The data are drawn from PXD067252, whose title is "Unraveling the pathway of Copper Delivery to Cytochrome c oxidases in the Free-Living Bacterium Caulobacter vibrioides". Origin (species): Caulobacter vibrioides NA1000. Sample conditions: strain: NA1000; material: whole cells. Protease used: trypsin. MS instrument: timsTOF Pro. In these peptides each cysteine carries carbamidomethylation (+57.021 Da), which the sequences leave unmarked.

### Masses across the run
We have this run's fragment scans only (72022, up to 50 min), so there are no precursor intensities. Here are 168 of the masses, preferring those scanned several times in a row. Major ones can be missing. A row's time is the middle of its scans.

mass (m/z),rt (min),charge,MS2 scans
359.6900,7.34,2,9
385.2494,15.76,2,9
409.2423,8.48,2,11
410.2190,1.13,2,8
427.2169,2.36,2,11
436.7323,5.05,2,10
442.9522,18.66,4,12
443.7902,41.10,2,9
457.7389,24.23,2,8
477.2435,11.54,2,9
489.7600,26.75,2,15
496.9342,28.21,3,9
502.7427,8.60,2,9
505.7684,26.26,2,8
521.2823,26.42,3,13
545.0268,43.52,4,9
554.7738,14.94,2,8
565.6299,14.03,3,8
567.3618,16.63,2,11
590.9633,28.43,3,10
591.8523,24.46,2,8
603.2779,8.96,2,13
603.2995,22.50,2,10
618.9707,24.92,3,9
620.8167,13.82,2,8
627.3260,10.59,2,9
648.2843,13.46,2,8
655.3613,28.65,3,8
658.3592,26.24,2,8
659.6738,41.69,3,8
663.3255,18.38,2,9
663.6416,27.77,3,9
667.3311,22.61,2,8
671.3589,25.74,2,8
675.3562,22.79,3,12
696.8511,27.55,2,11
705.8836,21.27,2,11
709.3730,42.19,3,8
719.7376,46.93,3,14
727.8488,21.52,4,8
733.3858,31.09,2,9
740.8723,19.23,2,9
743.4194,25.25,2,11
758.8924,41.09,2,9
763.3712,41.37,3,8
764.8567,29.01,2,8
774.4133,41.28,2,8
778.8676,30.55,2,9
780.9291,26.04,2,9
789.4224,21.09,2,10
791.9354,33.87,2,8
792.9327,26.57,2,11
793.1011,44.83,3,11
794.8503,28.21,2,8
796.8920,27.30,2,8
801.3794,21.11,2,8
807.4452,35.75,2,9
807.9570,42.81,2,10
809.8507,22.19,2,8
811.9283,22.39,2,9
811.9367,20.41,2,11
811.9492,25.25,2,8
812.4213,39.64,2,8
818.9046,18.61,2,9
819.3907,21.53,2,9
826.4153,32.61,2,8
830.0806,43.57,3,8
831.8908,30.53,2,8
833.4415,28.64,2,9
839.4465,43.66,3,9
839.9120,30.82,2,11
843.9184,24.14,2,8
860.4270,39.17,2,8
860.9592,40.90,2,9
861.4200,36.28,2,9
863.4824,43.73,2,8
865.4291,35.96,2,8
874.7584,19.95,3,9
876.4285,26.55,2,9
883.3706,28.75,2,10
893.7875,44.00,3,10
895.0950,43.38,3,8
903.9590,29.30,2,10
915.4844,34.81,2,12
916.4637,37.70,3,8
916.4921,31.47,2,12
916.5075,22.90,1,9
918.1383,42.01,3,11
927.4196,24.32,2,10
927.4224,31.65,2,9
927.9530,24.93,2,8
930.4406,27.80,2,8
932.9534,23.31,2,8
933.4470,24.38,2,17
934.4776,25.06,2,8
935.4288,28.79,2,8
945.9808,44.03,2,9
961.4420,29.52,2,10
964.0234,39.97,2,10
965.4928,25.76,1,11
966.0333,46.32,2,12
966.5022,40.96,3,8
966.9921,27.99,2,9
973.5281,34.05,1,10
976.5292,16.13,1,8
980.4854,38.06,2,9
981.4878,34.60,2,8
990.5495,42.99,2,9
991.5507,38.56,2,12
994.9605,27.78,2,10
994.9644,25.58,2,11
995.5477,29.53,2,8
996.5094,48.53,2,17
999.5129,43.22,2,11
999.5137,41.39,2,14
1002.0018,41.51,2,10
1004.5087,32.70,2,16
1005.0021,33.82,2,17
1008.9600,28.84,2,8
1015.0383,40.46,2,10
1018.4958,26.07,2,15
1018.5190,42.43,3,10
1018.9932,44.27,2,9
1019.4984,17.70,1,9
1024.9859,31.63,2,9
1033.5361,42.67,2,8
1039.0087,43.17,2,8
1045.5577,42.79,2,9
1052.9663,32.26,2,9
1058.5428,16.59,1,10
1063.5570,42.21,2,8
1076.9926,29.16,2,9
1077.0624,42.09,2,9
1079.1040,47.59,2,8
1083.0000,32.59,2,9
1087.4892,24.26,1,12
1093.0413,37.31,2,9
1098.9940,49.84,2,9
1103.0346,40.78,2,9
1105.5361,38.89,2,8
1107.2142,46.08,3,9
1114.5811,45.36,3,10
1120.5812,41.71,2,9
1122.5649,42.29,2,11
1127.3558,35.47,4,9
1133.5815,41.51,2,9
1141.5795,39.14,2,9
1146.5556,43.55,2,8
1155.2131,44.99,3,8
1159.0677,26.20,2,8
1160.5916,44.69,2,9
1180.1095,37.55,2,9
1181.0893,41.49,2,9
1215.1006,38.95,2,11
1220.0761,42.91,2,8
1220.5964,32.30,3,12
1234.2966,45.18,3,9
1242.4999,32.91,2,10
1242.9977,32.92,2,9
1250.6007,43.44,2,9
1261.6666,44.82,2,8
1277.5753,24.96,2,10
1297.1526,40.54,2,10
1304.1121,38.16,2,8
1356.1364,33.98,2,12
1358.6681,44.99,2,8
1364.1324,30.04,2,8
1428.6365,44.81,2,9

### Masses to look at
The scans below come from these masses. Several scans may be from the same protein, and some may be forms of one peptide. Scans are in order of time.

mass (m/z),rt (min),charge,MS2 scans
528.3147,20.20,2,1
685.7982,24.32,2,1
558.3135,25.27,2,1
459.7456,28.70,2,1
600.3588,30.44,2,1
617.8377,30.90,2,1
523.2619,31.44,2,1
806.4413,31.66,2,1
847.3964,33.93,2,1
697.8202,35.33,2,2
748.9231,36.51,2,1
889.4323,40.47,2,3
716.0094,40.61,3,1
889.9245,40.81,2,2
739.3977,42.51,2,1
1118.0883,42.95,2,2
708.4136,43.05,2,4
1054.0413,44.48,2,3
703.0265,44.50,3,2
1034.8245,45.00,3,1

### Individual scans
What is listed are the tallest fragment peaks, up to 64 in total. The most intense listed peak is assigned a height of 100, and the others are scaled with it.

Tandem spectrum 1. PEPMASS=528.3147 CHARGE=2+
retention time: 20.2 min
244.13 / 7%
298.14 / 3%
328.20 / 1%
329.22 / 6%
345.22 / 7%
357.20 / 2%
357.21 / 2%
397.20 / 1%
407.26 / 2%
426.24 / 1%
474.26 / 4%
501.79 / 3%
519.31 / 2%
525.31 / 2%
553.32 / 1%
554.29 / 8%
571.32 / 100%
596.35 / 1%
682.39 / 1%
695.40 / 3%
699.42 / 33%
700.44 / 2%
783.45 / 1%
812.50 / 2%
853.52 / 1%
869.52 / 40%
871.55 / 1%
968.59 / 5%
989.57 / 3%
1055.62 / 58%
Peptide call: SVGIKPEAVR
Probability correct: 0.99
Interpreted peaks: y3 +AVR = 345.22; y4 +E = 474.26; y5 +P = 571.32; y6 +K = 699.42; y7 +I = 812.50; y8 +G = 869.52; y9 +V = 968.59; b3 +SVG = 244.13; b4 +I = 357.21; y3-NH3 = 328.20; y5-NH3 = 554.29; y6-NH3 = 682.39; a4 = 329.22; p-H2O^2+ = 519.31; p = 1055.62; int(PEA) = 298.14; int(KPEA) = 426.24

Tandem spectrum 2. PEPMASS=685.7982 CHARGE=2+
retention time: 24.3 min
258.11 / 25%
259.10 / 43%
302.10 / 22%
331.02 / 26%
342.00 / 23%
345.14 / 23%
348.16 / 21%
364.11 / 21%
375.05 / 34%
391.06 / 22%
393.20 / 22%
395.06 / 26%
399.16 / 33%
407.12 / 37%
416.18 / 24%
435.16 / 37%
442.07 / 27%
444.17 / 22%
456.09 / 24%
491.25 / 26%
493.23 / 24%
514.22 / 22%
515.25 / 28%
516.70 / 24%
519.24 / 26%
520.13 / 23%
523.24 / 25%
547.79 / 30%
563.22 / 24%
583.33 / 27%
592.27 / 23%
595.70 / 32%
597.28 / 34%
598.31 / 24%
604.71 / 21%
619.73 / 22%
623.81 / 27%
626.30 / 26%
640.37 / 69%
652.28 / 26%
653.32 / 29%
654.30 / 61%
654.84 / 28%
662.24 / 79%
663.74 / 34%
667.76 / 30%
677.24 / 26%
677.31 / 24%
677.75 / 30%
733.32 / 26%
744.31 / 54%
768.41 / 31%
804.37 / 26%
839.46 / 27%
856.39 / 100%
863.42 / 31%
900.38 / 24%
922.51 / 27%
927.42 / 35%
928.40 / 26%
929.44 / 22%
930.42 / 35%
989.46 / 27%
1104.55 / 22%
Peptide call: GEDAAAIM(+15.99)EEYR
Probability correct: 0.90
Interpreted peaks: y6 = 856.39; y7 +A = 927.42; b3 +GED = 302.10; b5 +AA = 444.17; y7-CH4SO = 863.42

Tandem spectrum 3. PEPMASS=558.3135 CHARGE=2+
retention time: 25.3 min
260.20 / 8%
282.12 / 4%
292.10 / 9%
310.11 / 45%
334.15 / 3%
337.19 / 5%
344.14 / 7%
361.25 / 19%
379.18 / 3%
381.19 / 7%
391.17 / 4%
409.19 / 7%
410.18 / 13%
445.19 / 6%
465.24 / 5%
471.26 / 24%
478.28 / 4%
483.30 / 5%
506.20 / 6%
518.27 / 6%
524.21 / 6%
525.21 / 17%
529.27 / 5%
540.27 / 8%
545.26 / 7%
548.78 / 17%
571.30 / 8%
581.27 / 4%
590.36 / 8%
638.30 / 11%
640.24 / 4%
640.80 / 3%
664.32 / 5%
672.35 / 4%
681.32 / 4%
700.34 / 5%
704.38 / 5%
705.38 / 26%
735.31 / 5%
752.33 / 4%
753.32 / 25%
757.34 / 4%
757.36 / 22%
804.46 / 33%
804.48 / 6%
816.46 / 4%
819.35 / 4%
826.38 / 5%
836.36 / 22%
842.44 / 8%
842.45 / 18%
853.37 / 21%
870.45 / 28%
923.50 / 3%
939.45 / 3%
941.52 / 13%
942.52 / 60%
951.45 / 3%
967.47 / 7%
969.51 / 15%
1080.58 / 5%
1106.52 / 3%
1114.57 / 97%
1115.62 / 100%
Peptide call: WIRDEGIVK
Probability correct: 0.90
Interpreted peaks: y7 = 816.46; b4 = 571.30; b5 +E = 700.34; b6 +G = 757.36; b6^2+ = 379.18; b7 +I = 870.45; b8 +V = 969.51; a7 = 842.45; a8 = 941.52; p = 1115.62
Probable co-eluting peptide: GDHVDLDTLK (2+), giving y2 = 260.20; b3 = 310.11; y3 = 361.25; b5 = 524.21; y6 = 704.38; b8 = 853.37

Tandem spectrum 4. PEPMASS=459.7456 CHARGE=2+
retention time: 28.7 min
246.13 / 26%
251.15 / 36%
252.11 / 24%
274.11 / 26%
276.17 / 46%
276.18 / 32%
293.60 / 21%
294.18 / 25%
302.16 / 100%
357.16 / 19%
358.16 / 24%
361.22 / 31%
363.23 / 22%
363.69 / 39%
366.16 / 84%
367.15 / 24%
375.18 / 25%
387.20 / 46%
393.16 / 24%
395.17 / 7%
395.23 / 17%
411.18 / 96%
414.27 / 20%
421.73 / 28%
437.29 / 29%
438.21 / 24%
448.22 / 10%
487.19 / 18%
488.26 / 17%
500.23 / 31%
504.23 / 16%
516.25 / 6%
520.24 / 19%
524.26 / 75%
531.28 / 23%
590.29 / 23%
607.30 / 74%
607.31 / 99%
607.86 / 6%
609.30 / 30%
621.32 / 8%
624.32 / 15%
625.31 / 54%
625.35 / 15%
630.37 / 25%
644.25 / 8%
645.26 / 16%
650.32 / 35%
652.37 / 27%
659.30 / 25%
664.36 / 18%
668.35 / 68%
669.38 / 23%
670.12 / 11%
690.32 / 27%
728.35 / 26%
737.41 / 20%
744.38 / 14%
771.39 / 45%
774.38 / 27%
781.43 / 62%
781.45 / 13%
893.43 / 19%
Peptide call: HLCLTFK
Probability correct: 0.99
Interpreted peaks: y2 +FK = 294.18; y3 +T = 395.23; y5 +CL = 668.35; y6 +L = 781.43; b2 +HL = 251.15; b3 +C = 411.18; b4 +L = 524.26; b5 +T = 625.31; y2-H2O = 276.17; y5-H2O = 650.32; b3-H2O = 393.16; b5-H2O = 607.30

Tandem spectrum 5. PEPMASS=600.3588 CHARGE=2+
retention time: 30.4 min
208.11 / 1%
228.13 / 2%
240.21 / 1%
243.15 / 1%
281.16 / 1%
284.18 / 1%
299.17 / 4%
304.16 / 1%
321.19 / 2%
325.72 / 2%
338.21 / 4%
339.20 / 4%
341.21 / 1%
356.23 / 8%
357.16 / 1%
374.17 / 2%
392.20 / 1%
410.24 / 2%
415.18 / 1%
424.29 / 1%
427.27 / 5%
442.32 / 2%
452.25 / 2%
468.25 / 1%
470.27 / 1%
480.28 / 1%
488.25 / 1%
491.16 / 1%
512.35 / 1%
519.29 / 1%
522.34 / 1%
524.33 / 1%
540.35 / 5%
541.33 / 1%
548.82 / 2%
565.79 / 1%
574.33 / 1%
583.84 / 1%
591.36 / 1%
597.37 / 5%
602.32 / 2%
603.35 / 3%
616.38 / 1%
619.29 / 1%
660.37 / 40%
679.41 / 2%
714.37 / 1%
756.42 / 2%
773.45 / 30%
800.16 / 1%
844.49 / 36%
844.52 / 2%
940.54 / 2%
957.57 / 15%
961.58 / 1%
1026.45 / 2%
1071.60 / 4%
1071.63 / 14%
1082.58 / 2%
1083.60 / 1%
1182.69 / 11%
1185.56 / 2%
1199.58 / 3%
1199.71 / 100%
Peptide call: KNLAIGVLSER
Probability correct: 0.99
Interpreted peaks: y2 +ER = 304.16; y5 +VLS = 603.35; y6 +G = 660.37; y7 +I = 773.45; y8 +A = 844.49; y9 +L = 957.57; y10 +N = 1071.63; b2 +KN = 243.15; b3 +L = 356.23; b4 +A = 427.27; b5 +I = 540.35; b6 +G = 597.37; y3-NH3 = 374.17; y7-NH3 = 756.42; y9-NH3 = 940.54; b3-H2O = 338.21; b3-NH3 = 339.20; b4-NH3 = 410.24; b5-H2O = 522.34; b7-NH3 = 679.41; p-H2O^2+ = 591.36; p = 1199.71; int(NL) = 228.13; int(NLA) = 299.17

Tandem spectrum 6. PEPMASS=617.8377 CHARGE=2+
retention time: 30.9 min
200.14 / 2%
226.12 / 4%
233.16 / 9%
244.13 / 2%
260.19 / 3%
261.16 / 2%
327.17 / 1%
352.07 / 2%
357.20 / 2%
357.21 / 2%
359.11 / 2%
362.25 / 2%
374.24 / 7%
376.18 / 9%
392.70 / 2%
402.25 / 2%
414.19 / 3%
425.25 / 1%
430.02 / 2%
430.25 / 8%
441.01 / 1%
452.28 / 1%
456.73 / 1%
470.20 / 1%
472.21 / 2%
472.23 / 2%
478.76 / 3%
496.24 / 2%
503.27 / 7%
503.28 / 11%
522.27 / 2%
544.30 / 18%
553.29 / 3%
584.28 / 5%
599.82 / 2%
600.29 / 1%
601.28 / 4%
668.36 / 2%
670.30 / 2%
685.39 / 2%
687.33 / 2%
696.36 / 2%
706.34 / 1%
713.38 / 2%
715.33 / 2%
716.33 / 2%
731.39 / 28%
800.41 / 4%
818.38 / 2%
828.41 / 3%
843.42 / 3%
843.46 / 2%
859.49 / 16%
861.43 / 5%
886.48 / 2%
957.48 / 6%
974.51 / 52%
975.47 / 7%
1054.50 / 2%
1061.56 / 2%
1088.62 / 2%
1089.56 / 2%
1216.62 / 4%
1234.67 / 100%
Peptide call: FLDKIDENLK
Probability correct: 0.99
Interpreted peaks: y2 +LK = 260.19; y3 +N = 374.24; y4 +E = 503.28; y6 +ID = 731.39; y7 +K = 859.49; y7^2+ = 430.25; y8 +D = 974.51; y9^2+ +L = 544.30; b2 +FL = 261.16; b3 +D = 376.18; b7 = 861.43; b8 +N = 975.47; y3-NH3 = 357.21; y5-H2O = 600.29; y5-NH3 = 601.28; y6-H2O = 713.38; y6-H2O^2+ = 357.20; y8-H2O^2+ = 478.76; b7-H2O = 843.42; b8-H2O = 957.48; a2 = 233.16; p = 1234.67; int(DK) = 244.13; int(IDEN) = 472.21

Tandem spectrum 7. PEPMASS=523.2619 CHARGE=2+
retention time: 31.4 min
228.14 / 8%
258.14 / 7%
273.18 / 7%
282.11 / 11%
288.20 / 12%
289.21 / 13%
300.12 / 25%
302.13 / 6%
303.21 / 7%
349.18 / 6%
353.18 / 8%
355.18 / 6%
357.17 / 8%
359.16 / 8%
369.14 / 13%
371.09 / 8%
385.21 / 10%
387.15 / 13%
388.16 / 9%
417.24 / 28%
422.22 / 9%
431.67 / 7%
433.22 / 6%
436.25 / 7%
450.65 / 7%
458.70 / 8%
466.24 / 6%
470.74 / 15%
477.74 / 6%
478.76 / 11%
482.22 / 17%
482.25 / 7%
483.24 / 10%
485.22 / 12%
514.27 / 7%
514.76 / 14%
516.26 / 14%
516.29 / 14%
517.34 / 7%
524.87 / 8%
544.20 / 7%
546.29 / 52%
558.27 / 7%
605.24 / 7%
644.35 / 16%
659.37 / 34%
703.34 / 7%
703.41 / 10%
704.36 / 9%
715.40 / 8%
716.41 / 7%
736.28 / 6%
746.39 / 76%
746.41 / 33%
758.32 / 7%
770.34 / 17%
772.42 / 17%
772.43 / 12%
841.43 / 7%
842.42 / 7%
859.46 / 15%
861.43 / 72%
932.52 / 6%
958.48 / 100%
Peptide call: SPDSIEEIR
Probability correct: 0.99
Interpreted peaks: y2 +IR = 288.20; y3 +E = 417.24; y4 +E = 546.29; y5 +I = 659.37; y6 +S = 746.41; y7 +D = 861.43; y8 +P = 958.48; b3 +SPD = 300.12; b4 +S = 387.15; b7 +IEE = 758.32; y7-H2O^2+ = 422.22; y8-H2O^2+ = 470.74; b3-H2O = 282.11; b4-H2O = 369.14; b5-H2O = 482.22

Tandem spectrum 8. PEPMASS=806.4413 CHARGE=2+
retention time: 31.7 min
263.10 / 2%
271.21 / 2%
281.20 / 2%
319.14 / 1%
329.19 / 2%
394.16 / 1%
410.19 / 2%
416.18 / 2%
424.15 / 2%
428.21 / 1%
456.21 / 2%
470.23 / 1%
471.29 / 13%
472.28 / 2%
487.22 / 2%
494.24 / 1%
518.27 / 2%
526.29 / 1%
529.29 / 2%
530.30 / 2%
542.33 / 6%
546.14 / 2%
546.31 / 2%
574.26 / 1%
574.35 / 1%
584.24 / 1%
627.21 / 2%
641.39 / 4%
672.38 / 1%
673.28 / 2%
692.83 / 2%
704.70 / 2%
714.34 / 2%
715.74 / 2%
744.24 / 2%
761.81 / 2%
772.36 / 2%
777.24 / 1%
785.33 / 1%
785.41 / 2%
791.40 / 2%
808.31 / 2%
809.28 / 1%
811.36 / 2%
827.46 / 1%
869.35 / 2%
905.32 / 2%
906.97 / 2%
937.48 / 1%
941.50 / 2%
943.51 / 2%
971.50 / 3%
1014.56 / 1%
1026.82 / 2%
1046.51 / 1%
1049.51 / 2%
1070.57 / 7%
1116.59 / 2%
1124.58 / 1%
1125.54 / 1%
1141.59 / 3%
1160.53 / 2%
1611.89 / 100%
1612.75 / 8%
Peptide call: KAVTEANAWVAPNLK
Probability correct: 0.90
Interpreted peaks: y4 = 471.29; y5 +A = 542.33; y6 +V = 641.39; y7 +W = 827.46; b5 = 529.29; b8 +ANA = 785.41; b9 +W = 971.50; b10 +V = 1070.57; b11 +A = 1141.59; b3-H2O = 281.20; b11-NH3 = 1124.58; a3 = 271.21

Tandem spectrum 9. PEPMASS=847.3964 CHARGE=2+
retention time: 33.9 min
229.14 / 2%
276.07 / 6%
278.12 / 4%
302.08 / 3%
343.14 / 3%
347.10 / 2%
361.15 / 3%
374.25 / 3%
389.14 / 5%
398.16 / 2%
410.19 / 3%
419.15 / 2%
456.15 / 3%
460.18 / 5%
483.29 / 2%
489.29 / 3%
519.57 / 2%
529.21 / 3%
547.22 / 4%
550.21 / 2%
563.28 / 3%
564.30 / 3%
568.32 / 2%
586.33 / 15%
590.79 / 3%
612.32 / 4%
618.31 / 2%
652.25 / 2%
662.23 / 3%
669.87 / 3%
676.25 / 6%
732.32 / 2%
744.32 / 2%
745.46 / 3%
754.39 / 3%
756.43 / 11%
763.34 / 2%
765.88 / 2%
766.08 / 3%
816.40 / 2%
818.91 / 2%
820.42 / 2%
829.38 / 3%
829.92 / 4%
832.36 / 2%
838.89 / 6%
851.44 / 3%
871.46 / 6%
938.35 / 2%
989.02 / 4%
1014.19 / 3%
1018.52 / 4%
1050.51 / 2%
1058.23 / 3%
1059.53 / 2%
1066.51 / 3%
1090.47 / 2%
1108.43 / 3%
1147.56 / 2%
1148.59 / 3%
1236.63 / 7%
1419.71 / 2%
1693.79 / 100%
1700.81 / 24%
Peptide call: CDIASEFDGIPDAKR
Probability correct: 0.99
Interpreted peaks: y3 +AKR = 374.25; y4 +D = 489.29; y5 +P = 586.33; y7 +GI = 756.43; y8 +D = 871.46; y9 +F = 1018.52; y10 +E = 1147.56; b2 +CD = 276.07; b4 +IA = 460.18; b5 +S = 547.22; b6 +E = 676.25; b8 +FD = 938.35; y5-H2O = 568.32; b5-H2O = 529.21; b10-H2O = 1090.47; a3 = 361.15; p-NH3^2+ = 838.89

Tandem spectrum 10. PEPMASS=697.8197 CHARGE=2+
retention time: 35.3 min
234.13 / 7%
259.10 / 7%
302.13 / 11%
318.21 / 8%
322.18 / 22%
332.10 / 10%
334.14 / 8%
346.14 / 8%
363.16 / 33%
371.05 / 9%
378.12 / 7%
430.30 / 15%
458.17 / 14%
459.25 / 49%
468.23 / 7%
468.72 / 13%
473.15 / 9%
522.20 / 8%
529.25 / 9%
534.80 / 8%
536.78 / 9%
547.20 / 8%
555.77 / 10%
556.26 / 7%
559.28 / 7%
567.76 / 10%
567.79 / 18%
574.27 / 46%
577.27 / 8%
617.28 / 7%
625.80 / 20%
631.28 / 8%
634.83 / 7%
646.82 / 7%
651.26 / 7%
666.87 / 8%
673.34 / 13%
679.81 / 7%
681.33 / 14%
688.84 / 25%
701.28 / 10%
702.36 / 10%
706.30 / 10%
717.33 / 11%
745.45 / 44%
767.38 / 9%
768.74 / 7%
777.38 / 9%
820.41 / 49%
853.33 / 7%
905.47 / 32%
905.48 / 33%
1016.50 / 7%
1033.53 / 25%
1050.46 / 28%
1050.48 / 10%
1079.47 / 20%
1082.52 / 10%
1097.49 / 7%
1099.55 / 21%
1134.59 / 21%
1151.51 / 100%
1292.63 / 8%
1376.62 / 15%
Peptide call: GSVTDDFVDHFR
Probability correct: 0.99
Interpreted peaks: y2 +FR = 322.18; y3 +H = 459.25; y4 +D = 574.27; y5 +V = 673.34; y6 +F = 820.41; y7^2+ +D = 468.23; y8 +D = 1050.46; y9 +T = 1151.51; y10^2+ +V = 625.80; y4-H2O = 556.26; y10-NH3^2+ = 617.28

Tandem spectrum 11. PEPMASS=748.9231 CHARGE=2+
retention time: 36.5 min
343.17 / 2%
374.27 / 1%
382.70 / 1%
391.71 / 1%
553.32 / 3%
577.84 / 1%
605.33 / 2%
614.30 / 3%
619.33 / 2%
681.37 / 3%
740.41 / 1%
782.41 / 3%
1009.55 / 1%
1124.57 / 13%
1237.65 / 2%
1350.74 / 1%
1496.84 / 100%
Peptide call: GERPLQTINDLIK
Probability correct: 0.99
Interpreted peaks: y10^2+ = 577.84; b3 +GER = 343.17; b5 +PL = 553.32; b6 +Q = 681.37; b7 +T = 782.41; b7^2+ = 391.71; b9 +IN = 1009.55; b10 +D = 1124.57; b11 +L = 1237.65; b11^2+ = 619.33; b12 +I = 1350.74; b7-H2O^2+ = 382.70; p-NH3^2+ = 740.41; p = 1496.84

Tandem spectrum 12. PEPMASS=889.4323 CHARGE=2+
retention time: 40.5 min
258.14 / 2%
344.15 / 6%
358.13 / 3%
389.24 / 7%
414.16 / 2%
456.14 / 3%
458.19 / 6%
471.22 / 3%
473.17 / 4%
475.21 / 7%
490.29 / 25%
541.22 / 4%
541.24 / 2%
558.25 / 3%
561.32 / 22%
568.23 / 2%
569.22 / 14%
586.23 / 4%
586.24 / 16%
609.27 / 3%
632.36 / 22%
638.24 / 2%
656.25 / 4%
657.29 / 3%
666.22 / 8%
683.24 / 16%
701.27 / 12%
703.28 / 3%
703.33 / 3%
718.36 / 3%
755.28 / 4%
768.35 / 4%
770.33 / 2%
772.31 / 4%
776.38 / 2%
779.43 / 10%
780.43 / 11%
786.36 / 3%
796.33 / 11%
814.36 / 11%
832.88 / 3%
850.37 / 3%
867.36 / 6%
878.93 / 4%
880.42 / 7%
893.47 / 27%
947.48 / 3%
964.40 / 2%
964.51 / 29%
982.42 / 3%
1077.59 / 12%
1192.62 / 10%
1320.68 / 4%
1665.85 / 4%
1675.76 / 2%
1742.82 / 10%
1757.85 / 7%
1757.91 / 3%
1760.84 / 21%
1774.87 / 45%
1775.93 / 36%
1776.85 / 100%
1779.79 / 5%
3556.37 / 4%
Peptide call: LDDNQDLANFAATLEK
Probability correct: 0.99
Interpreted peaks: y3 +LEK = 389.24; y4 +T = 490.29; y5 +A = 561.32; y6 +A = 632.36; y7 +F = 779.43; y8 +N = 893.47; y9 +A = 964.51; y10 +L = 1077.59; y11 +D = 1192.62; y12 +Q = 1320.68; y15^2+ +DDN = 832.88; b3 +LDD = 344.15; b4 +N = 458.19; b5 +Q = 586.24; b6 +D = 701.27; b7 +L = 814.36; y2-H2O = 258.14; y9-NH3 = 947.48; b5-H2O = 568.23; b5-NH3 = 569.22; b9-NH3 = 982.42; a5 = 558.25; a7 = 786.36; p-H2O^2+ = 880.42; int(DNQ) = 358.13; int(NQDL) = 471.22; int(DDNQ) = 473.17

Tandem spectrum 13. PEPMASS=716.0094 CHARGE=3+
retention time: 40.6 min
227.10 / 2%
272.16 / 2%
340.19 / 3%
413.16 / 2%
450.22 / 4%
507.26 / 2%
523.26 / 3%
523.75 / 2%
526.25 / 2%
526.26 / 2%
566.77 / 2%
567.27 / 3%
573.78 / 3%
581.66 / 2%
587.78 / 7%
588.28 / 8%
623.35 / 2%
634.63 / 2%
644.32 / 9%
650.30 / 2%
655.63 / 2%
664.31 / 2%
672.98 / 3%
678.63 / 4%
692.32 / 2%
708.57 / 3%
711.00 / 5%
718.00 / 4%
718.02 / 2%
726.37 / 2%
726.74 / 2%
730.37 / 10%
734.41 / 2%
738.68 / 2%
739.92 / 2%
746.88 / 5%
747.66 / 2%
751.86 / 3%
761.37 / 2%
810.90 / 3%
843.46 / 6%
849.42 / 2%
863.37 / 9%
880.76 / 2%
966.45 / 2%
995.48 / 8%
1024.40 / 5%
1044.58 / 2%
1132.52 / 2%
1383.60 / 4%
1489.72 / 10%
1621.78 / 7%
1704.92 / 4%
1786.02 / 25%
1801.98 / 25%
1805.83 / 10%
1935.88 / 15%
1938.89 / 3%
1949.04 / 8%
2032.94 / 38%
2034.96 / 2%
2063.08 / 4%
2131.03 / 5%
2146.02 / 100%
Peptide call: LPEGEMPLFHFGFHTSGSR
Probability correct: 0.99
Interpreted peaks: y5 = 507.26; y6 +H = 644.32; y9 +FGF = 995.48; y10 +H = 1132.52; y10^2+ = 566.77; y13 +PLF = 1489.72; y14^2+ +M = 810.90; y17 +EGE = 1935.88; y18 +P = 2032.94; b3 +LPE = 340.19; b5 +GE = 526.25; b13^2+ = 751.86; b8-H2O = 849.42; b10-H2O^2+ = 567.27; b14-H2O = 1621.78; p = 2146.02

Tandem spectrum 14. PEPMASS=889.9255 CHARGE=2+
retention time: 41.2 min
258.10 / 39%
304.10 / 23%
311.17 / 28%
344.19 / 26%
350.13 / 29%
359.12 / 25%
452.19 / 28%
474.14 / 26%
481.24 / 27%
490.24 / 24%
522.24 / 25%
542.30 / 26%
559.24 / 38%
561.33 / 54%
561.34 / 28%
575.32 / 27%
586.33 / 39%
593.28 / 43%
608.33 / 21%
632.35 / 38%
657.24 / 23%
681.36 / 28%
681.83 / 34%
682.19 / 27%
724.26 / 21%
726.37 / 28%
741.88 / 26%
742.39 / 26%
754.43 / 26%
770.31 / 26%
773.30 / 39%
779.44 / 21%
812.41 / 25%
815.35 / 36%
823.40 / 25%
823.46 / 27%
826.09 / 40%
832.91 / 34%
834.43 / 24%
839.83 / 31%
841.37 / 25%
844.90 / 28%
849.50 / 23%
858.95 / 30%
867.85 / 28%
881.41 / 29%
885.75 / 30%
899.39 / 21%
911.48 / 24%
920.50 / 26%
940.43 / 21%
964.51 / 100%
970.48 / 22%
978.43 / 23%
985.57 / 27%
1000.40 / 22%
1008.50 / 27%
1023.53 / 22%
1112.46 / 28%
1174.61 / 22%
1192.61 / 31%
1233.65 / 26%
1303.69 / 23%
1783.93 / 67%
Peptide call: LDDNQ(+0.98)DLANFAATLEK
Probability correct: 0.35
Not ruled out: LDDN(+0.98)QDLANFAATLEK (confidence 0.35)
The site of the modification is ambiguous.
Interpreted peaks under the best match: y5 = 561.33; y6 +A = 632.35; y7 +F = 779.44; y9 +AN = 964.51; y11 +DL = 1192.61; b7 = 815.35; y11-H2O = 1174.61; p-NH3^2+ = 881.41

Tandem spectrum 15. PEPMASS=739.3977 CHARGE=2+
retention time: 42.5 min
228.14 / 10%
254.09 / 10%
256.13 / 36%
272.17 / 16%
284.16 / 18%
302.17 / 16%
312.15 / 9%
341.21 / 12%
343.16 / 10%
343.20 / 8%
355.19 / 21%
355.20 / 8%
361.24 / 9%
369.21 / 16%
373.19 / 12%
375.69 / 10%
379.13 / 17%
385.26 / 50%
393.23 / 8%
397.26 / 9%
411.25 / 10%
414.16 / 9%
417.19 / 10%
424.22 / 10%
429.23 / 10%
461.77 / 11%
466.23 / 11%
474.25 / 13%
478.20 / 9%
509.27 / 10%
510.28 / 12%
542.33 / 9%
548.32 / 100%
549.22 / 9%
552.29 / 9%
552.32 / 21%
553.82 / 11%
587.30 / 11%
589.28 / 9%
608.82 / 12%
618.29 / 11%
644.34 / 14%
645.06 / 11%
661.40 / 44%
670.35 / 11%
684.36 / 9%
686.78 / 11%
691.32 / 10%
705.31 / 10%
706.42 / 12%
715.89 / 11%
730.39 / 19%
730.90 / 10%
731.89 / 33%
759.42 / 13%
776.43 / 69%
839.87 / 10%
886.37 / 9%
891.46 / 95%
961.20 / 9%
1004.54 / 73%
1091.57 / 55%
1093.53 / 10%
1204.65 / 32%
Peptide call: TATLSLDDLYLPR
Probability correct: 0.99
Interpreted peaks: y2 +PR = 272.17; y3 +L = 385.26; y4 +Y = 548.32; y5 +L = 661.40; y6 +D = 776.43; y7 +D = 891.46; y8 +L = 1004.54; y9 +S = 1091.57; y10 +L = 1204.65; b5 = 474.25; b10 = 1093.53; y6-NH3 = 759.42; y11-H2O^2+ = 644.34; b3-H2O = 256.13; b4-H2O = 369.21; b7-H2O = 684.36; p-H2O^2+ = 730.39; int(TLS-H2O) = 284.16; int(TLS) = 302.17; int(LSLD) = 429.23

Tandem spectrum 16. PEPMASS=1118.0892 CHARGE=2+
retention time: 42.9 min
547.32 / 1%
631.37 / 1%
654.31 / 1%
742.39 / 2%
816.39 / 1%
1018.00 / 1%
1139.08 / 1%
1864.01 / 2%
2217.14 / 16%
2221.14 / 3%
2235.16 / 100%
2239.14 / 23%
Peptide call: QGWLTTEGFLDKIDENLKK
Probability correct: 0.60
Interpreted peaks: y5 = 631.37; y16 = 1864.01; b7 = 816.39; p = 2235.16

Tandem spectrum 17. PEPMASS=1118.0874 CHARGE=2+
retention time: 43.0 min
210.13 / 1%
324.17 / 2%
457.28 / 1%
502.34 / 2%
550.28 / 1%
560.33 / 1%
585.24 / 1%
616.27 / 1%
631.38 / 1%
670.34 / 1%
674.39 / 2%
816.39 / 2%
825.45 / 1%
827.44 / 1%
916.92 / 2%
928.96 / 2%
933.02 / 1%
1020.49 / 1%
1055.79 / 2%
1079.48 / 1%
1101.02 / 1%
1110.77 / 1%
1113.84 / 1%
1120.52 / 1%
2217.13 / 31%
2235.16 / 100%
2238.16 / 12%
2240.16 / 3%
Peptide call: QGWLTTEGFLDKIDENLKK
Probability correct: 0.90
Interpreted peaks: y4 = 502.34; y5 +E = 631.38; y14^2+ = 825.45; b7 = 816.39; b9 +GF = 1020.49; p = 2235.16

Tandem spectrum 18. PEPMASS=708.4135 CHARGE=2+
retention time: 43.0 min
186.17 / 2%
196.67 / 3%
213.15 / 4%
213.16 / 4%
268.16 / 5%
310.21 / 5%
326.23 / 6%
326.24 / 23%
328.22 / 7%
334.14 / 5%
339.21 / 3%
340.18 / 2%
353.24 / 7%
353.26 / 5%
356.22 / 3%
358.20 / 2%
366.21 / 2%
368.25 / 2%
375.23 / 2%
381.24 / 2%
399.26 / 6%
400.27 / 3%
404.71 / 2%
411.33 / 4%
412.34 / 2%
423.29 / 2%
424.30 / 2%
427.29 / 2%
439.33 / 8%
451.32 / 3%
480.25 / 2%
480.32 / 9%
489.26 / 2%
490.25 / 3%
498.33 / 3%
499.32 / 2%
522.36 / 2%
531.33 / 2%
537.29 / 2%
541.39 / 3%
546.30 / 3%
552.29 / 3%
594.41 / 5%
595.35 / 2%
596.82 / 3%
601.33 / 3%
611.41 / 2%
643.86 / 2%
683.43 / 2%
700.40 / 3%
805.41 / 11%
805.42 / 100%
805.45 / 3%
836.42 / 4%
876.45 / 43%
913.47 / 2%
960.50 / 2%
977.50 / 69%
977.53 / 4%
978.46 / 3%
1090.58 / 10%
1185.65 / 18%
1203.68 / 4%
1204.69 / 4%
Peptide call: LVLLTAPDFATVR
Probability correct: 0.99
Interpreted peaks: y3 +TVR = 375.23; y7 = 805.42; y8 +A = 876.45; y9 +T = 977.50; y9^2+ = 489.26; y10 +L = 1090.58; y11 +L = 1203.68; b2 +LV = 213.16; b3 +L = 326.24; b4 +L = 439.33; b6 +TA = 611.41; y3-NH3 = 358.20; y9-H2O^2+ = 480.25; y10-NH3^2+ = 537.29; y11-H2O = 1185.65; b5-H2O = 522.36; a4 = 411.33; int(LLTA) = 399.26; int(VLLT) = 427.29; y11 iso1 = 1204.69

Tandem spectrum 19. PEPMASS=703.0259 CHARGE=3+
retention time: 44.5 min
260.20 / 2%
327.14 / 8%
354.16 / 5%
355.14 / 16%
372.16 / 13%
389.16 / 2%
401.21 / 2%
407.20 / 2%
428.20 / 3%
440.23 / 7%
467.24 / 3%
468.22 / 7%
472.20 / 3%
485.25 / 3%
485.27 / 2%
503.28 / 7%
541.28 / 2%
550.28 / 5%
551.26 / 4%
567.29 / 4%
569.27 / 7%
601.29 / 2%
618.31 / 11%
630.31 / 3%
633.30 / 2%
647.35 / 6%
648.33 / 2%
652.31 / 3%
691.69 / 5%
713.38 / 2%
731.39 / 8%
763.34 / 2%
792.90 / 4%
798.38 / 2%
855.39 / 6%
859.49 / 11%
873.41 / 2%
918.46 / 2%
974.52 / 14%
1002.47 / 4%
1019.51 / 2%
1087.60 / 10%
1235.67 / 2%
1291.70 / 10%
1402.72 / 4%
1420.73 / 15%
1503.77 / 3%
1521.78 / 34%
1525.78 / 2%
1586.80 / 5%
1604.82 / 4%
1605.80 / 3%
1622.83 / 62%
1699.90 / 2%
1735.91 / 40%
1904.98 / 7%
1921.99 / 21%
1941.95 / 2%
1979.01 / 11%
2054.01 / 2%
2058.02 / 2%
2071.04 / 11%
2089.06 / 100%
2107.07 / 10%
Compared with scan 6, the neutral mass is about 872.40 Da heavier. Recurring here: that scan's y2, y4, y6, y7 and y8.
Peptide call: QGWLTTEGFLDKIDENLK
Probability correct: 0.99
Interpreted peaks: y2 +LK = 260.20; y4 +EN = 503.28; y5 +D = 618.31; y6 +I = 731.39; y7 +K = 859.49; y8 +D = 974.52; y9 +L = 1087.60; y11 +GF = 1291.70; y12 +E = 1420.73; y13 +T = 1521.78; y14 +T = 1622.83; y15 +L = 1735.91; y16 +W = 1921.99; y17 +G = 1979.01; b3 +QGW = 372.16; b4 +L = 485.25; b8 = 873.41; y4-H2O = 485.27; y5-NH3 = 601.29; y6-H2O = 713.38; y12-H2O = 1402.72; y13-H2O = 1503.77; y14-NH3 = 1605.80; y16-NH3 = 1904.98; b3-H2O = 354.16; b3-NH3 = 355.14; b4-H2O = 467.24; b4-NH3 = 468.22; b5-NH3 = 569.27; b7-H2O = 798.38; b8-H2O = 855.39; b9-H2O = 1002.47; b14-H2O = 1586.80; p = 2107.07; int(IDEN) = 472.20

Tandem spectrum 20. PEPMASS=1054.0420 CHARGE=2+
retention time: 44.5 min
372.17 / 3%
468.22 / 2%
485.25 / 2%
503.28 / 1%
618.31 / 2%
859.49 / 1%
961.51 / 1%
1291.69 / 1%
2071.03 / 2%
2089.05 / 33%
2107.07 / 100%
Same neutral mass as scan 19, in a different charge state and at about the same time. Shared peaks include that scan's b3, b4, y4, y5, y7 and y11.
Peptide call: QGWLTTEGFLDKIDENLK
Probability correct: 0.90
Interpreted peaks: y4 = 503.28; y5 +D = 618.31; y7 +KI = 859.49; y11 = 1291.69; y16^2+ = 961.51; b3 +QGW = 372.17; b4 +L = 485.25; b4-NH3 = 468.22; p = 2107.07

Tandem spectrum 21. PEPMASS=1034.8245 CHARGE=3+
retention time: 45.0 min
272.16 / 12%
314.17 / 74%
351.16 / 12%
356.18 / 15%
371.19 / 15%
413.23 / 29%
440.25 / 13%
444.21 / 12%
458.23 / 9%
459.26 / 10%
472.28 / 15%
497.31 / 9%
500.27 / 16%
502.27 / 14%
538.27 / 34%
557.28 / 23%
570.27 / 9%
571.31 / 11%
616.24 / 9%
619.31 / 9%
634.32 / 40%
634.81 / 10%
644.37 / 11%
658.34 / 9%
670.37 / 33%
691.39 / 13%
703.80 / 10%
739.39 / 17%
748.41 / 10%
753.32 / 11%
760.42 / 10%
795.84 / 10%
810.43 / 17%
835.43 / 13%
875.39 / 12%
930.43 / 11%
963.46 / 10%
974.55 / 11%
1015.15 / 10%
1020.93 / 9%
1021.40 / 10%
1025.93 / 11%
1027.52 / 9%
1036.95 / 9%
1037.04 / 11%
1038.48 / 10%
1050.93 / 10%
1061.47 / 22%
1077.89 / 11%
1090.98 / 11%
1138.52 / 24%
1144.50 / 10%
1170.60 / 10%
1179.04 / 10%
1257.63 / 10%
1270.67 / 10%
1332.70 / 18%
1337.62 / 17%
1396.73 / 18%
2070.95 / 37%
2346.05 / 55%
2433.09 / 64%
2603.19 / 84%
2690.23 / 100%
Peptide call: ALEVSGLSASDVDHFCFPSTFSGMAATVAK
Probability correct: 0.90
Interpreted peaks: y7 = 691.39; y8 +G = 748.41; y9 +S = 835.43; y12 +STF = 1170.60; y13^2+ +P = 634.32; y22 = 2346.05; y23 +S = 2433.09; y25 +GL = 2603.19; y26 +S = 2690.23; y27^3+ +V = 930.43; b3 +ALE = 314.17; b4 +V = 413.23; b5 +S = 500.27; b6 +G = 557.28; b7 +L = 670.37; y5-NH3 = 472.28; y6-NH3^2+ = 272.16; b8-H2O = 739.39; b9-H2O = 810.43

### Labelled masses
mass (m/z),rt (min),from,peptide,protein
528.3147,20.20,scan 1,SVGIKPEAVR,3-hydroxy-3-methylglutaryl CoA synthase (A0A0H3C882)
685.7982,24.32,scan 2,GEDAAAIM(+15.99)EEYR,Glycosyltransferase family 1 protein (A0A0H3J1H3)
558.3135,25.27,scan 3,WIRDEGIVK,3-hydroxy-3-methylglutaryl CoA synthase (A0A0H3C882)
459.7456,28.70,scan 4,HLCLTFK,RiboL-PSP-HEPN domain-containing protein (A0A0H3C941)
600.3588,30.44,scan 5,KNLAIGVLSER,Glycosyltransferase family 1 protein (A0A0H3J1H3)
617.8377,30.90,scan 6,FLDKIDENLK,Isocitrate dehydrogenase [NADP] (A0A0H3C9I5)
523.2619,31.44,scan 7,SPDSIEEIR,Glycosyltransferase family 1 protein (A0A0H3J1H3)
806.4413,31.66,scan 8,KAVTEANAWVAPNLK,3-hydroxy-3-methylglutaryl CoA synthase (A0A0H3C882)
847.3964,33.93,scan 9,CDIASEFDGIPDAKR,Glycosyltransferase family 1 protein (A0A0H3J1H3)
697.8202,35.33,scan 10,GSVTDDFVDHFR,3-hydroxy-3-methylglutaryl CoA synthase (A0A0H3C882)
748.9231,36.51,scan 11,GERPLQTINDLIK,RiboL-PSP-HEPN domain-containing protein (A0A0H3C941)
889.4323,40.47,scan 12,LDDNQDLANFAATLEK,Isocitrate dehydrogenase [NADP] (A0A0H3C9I5)
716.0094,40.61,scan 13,LPEGEMPLFHFGFHTSGSR,RiboL-PSP-HEPN domain-containing protein (A0A0H3C941)
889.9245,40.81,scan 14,LDDNQ(+0.98)DLANFAATLEK (only a guess),"Isocitrate dehydrogenase [NADP] (A0A0H3C9I5), if the peptide is right"
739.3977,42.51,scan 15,TATLSLDDLYLPR,Nucleoside/nucleotide kinase (A0A0H3CC04)
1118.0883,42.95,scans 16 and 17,QGWLTTEGFLDKIDENLKK,Isocitrate dehydrogenase [NADP] (A0A0H3C9I5)
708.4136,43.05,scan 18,LVLLTAPDFATVR,Nucleoside/nucleotide kinase (A0A0H3CC04)
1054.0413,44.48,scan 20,QGWLTTEGFLDKIDENLK,Isocitrate dehydrogenase [NADP] (A0A0H3C9I5)
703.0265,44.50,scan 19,QGWLTTEGFLDKIDENLK,Isocitrate dehydrogenase [NADP] (A0A0H3C9I5)
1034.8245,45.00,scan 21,ALEVSGLSASDVDHFCFPSTFSGMAATVAK,3-hydroxy-3-methylglutaryl CoA synthase (A0A0H3C882)

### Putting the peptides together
- Scans 1, 3, 8, 10 and 21: 5 peptides of 3-hydroxy-3-methylglutaryl CoA synthase (CCNA_01498, A0A0H3C882). These scans cover residues 19-33, 169-180, 194-202 and 211-250 of its 488 residues.
- Scans 2, 5, 7 and 9: 4 peptides of Glycosyltransferase family 1 protein (CCNA_03922, A0A0H3J1H3). These scans cover residues 64-72, 139-149, 276-290 and 298-309 of its 353 residues.
- Scans 4, 11 and 13: 3 peptides of RiboL-PSP-HEPN domain-containing protein (CCNA_01785, A0A0H3C941). These scans cover residues 87-93, 100-112 and 179-197 of its 203 residues.
- Scans 6, 12, 17, 19 and 20: 4 peptides of Isocitrate dehydrogenase [NADP] (CCNA_02607, A0A0H3C9I5). These scans cover residues 344-359 and 382-400 of its 403 residues. Scans 14 and 16 may belong here too.
- Scans 15 and 18: 2 peptides of Nucleoside/nucleotide kinase (CCNA_03004, A0A0H3CC04). These scans cover residues 81-93 and 218-230 of its 300 residues.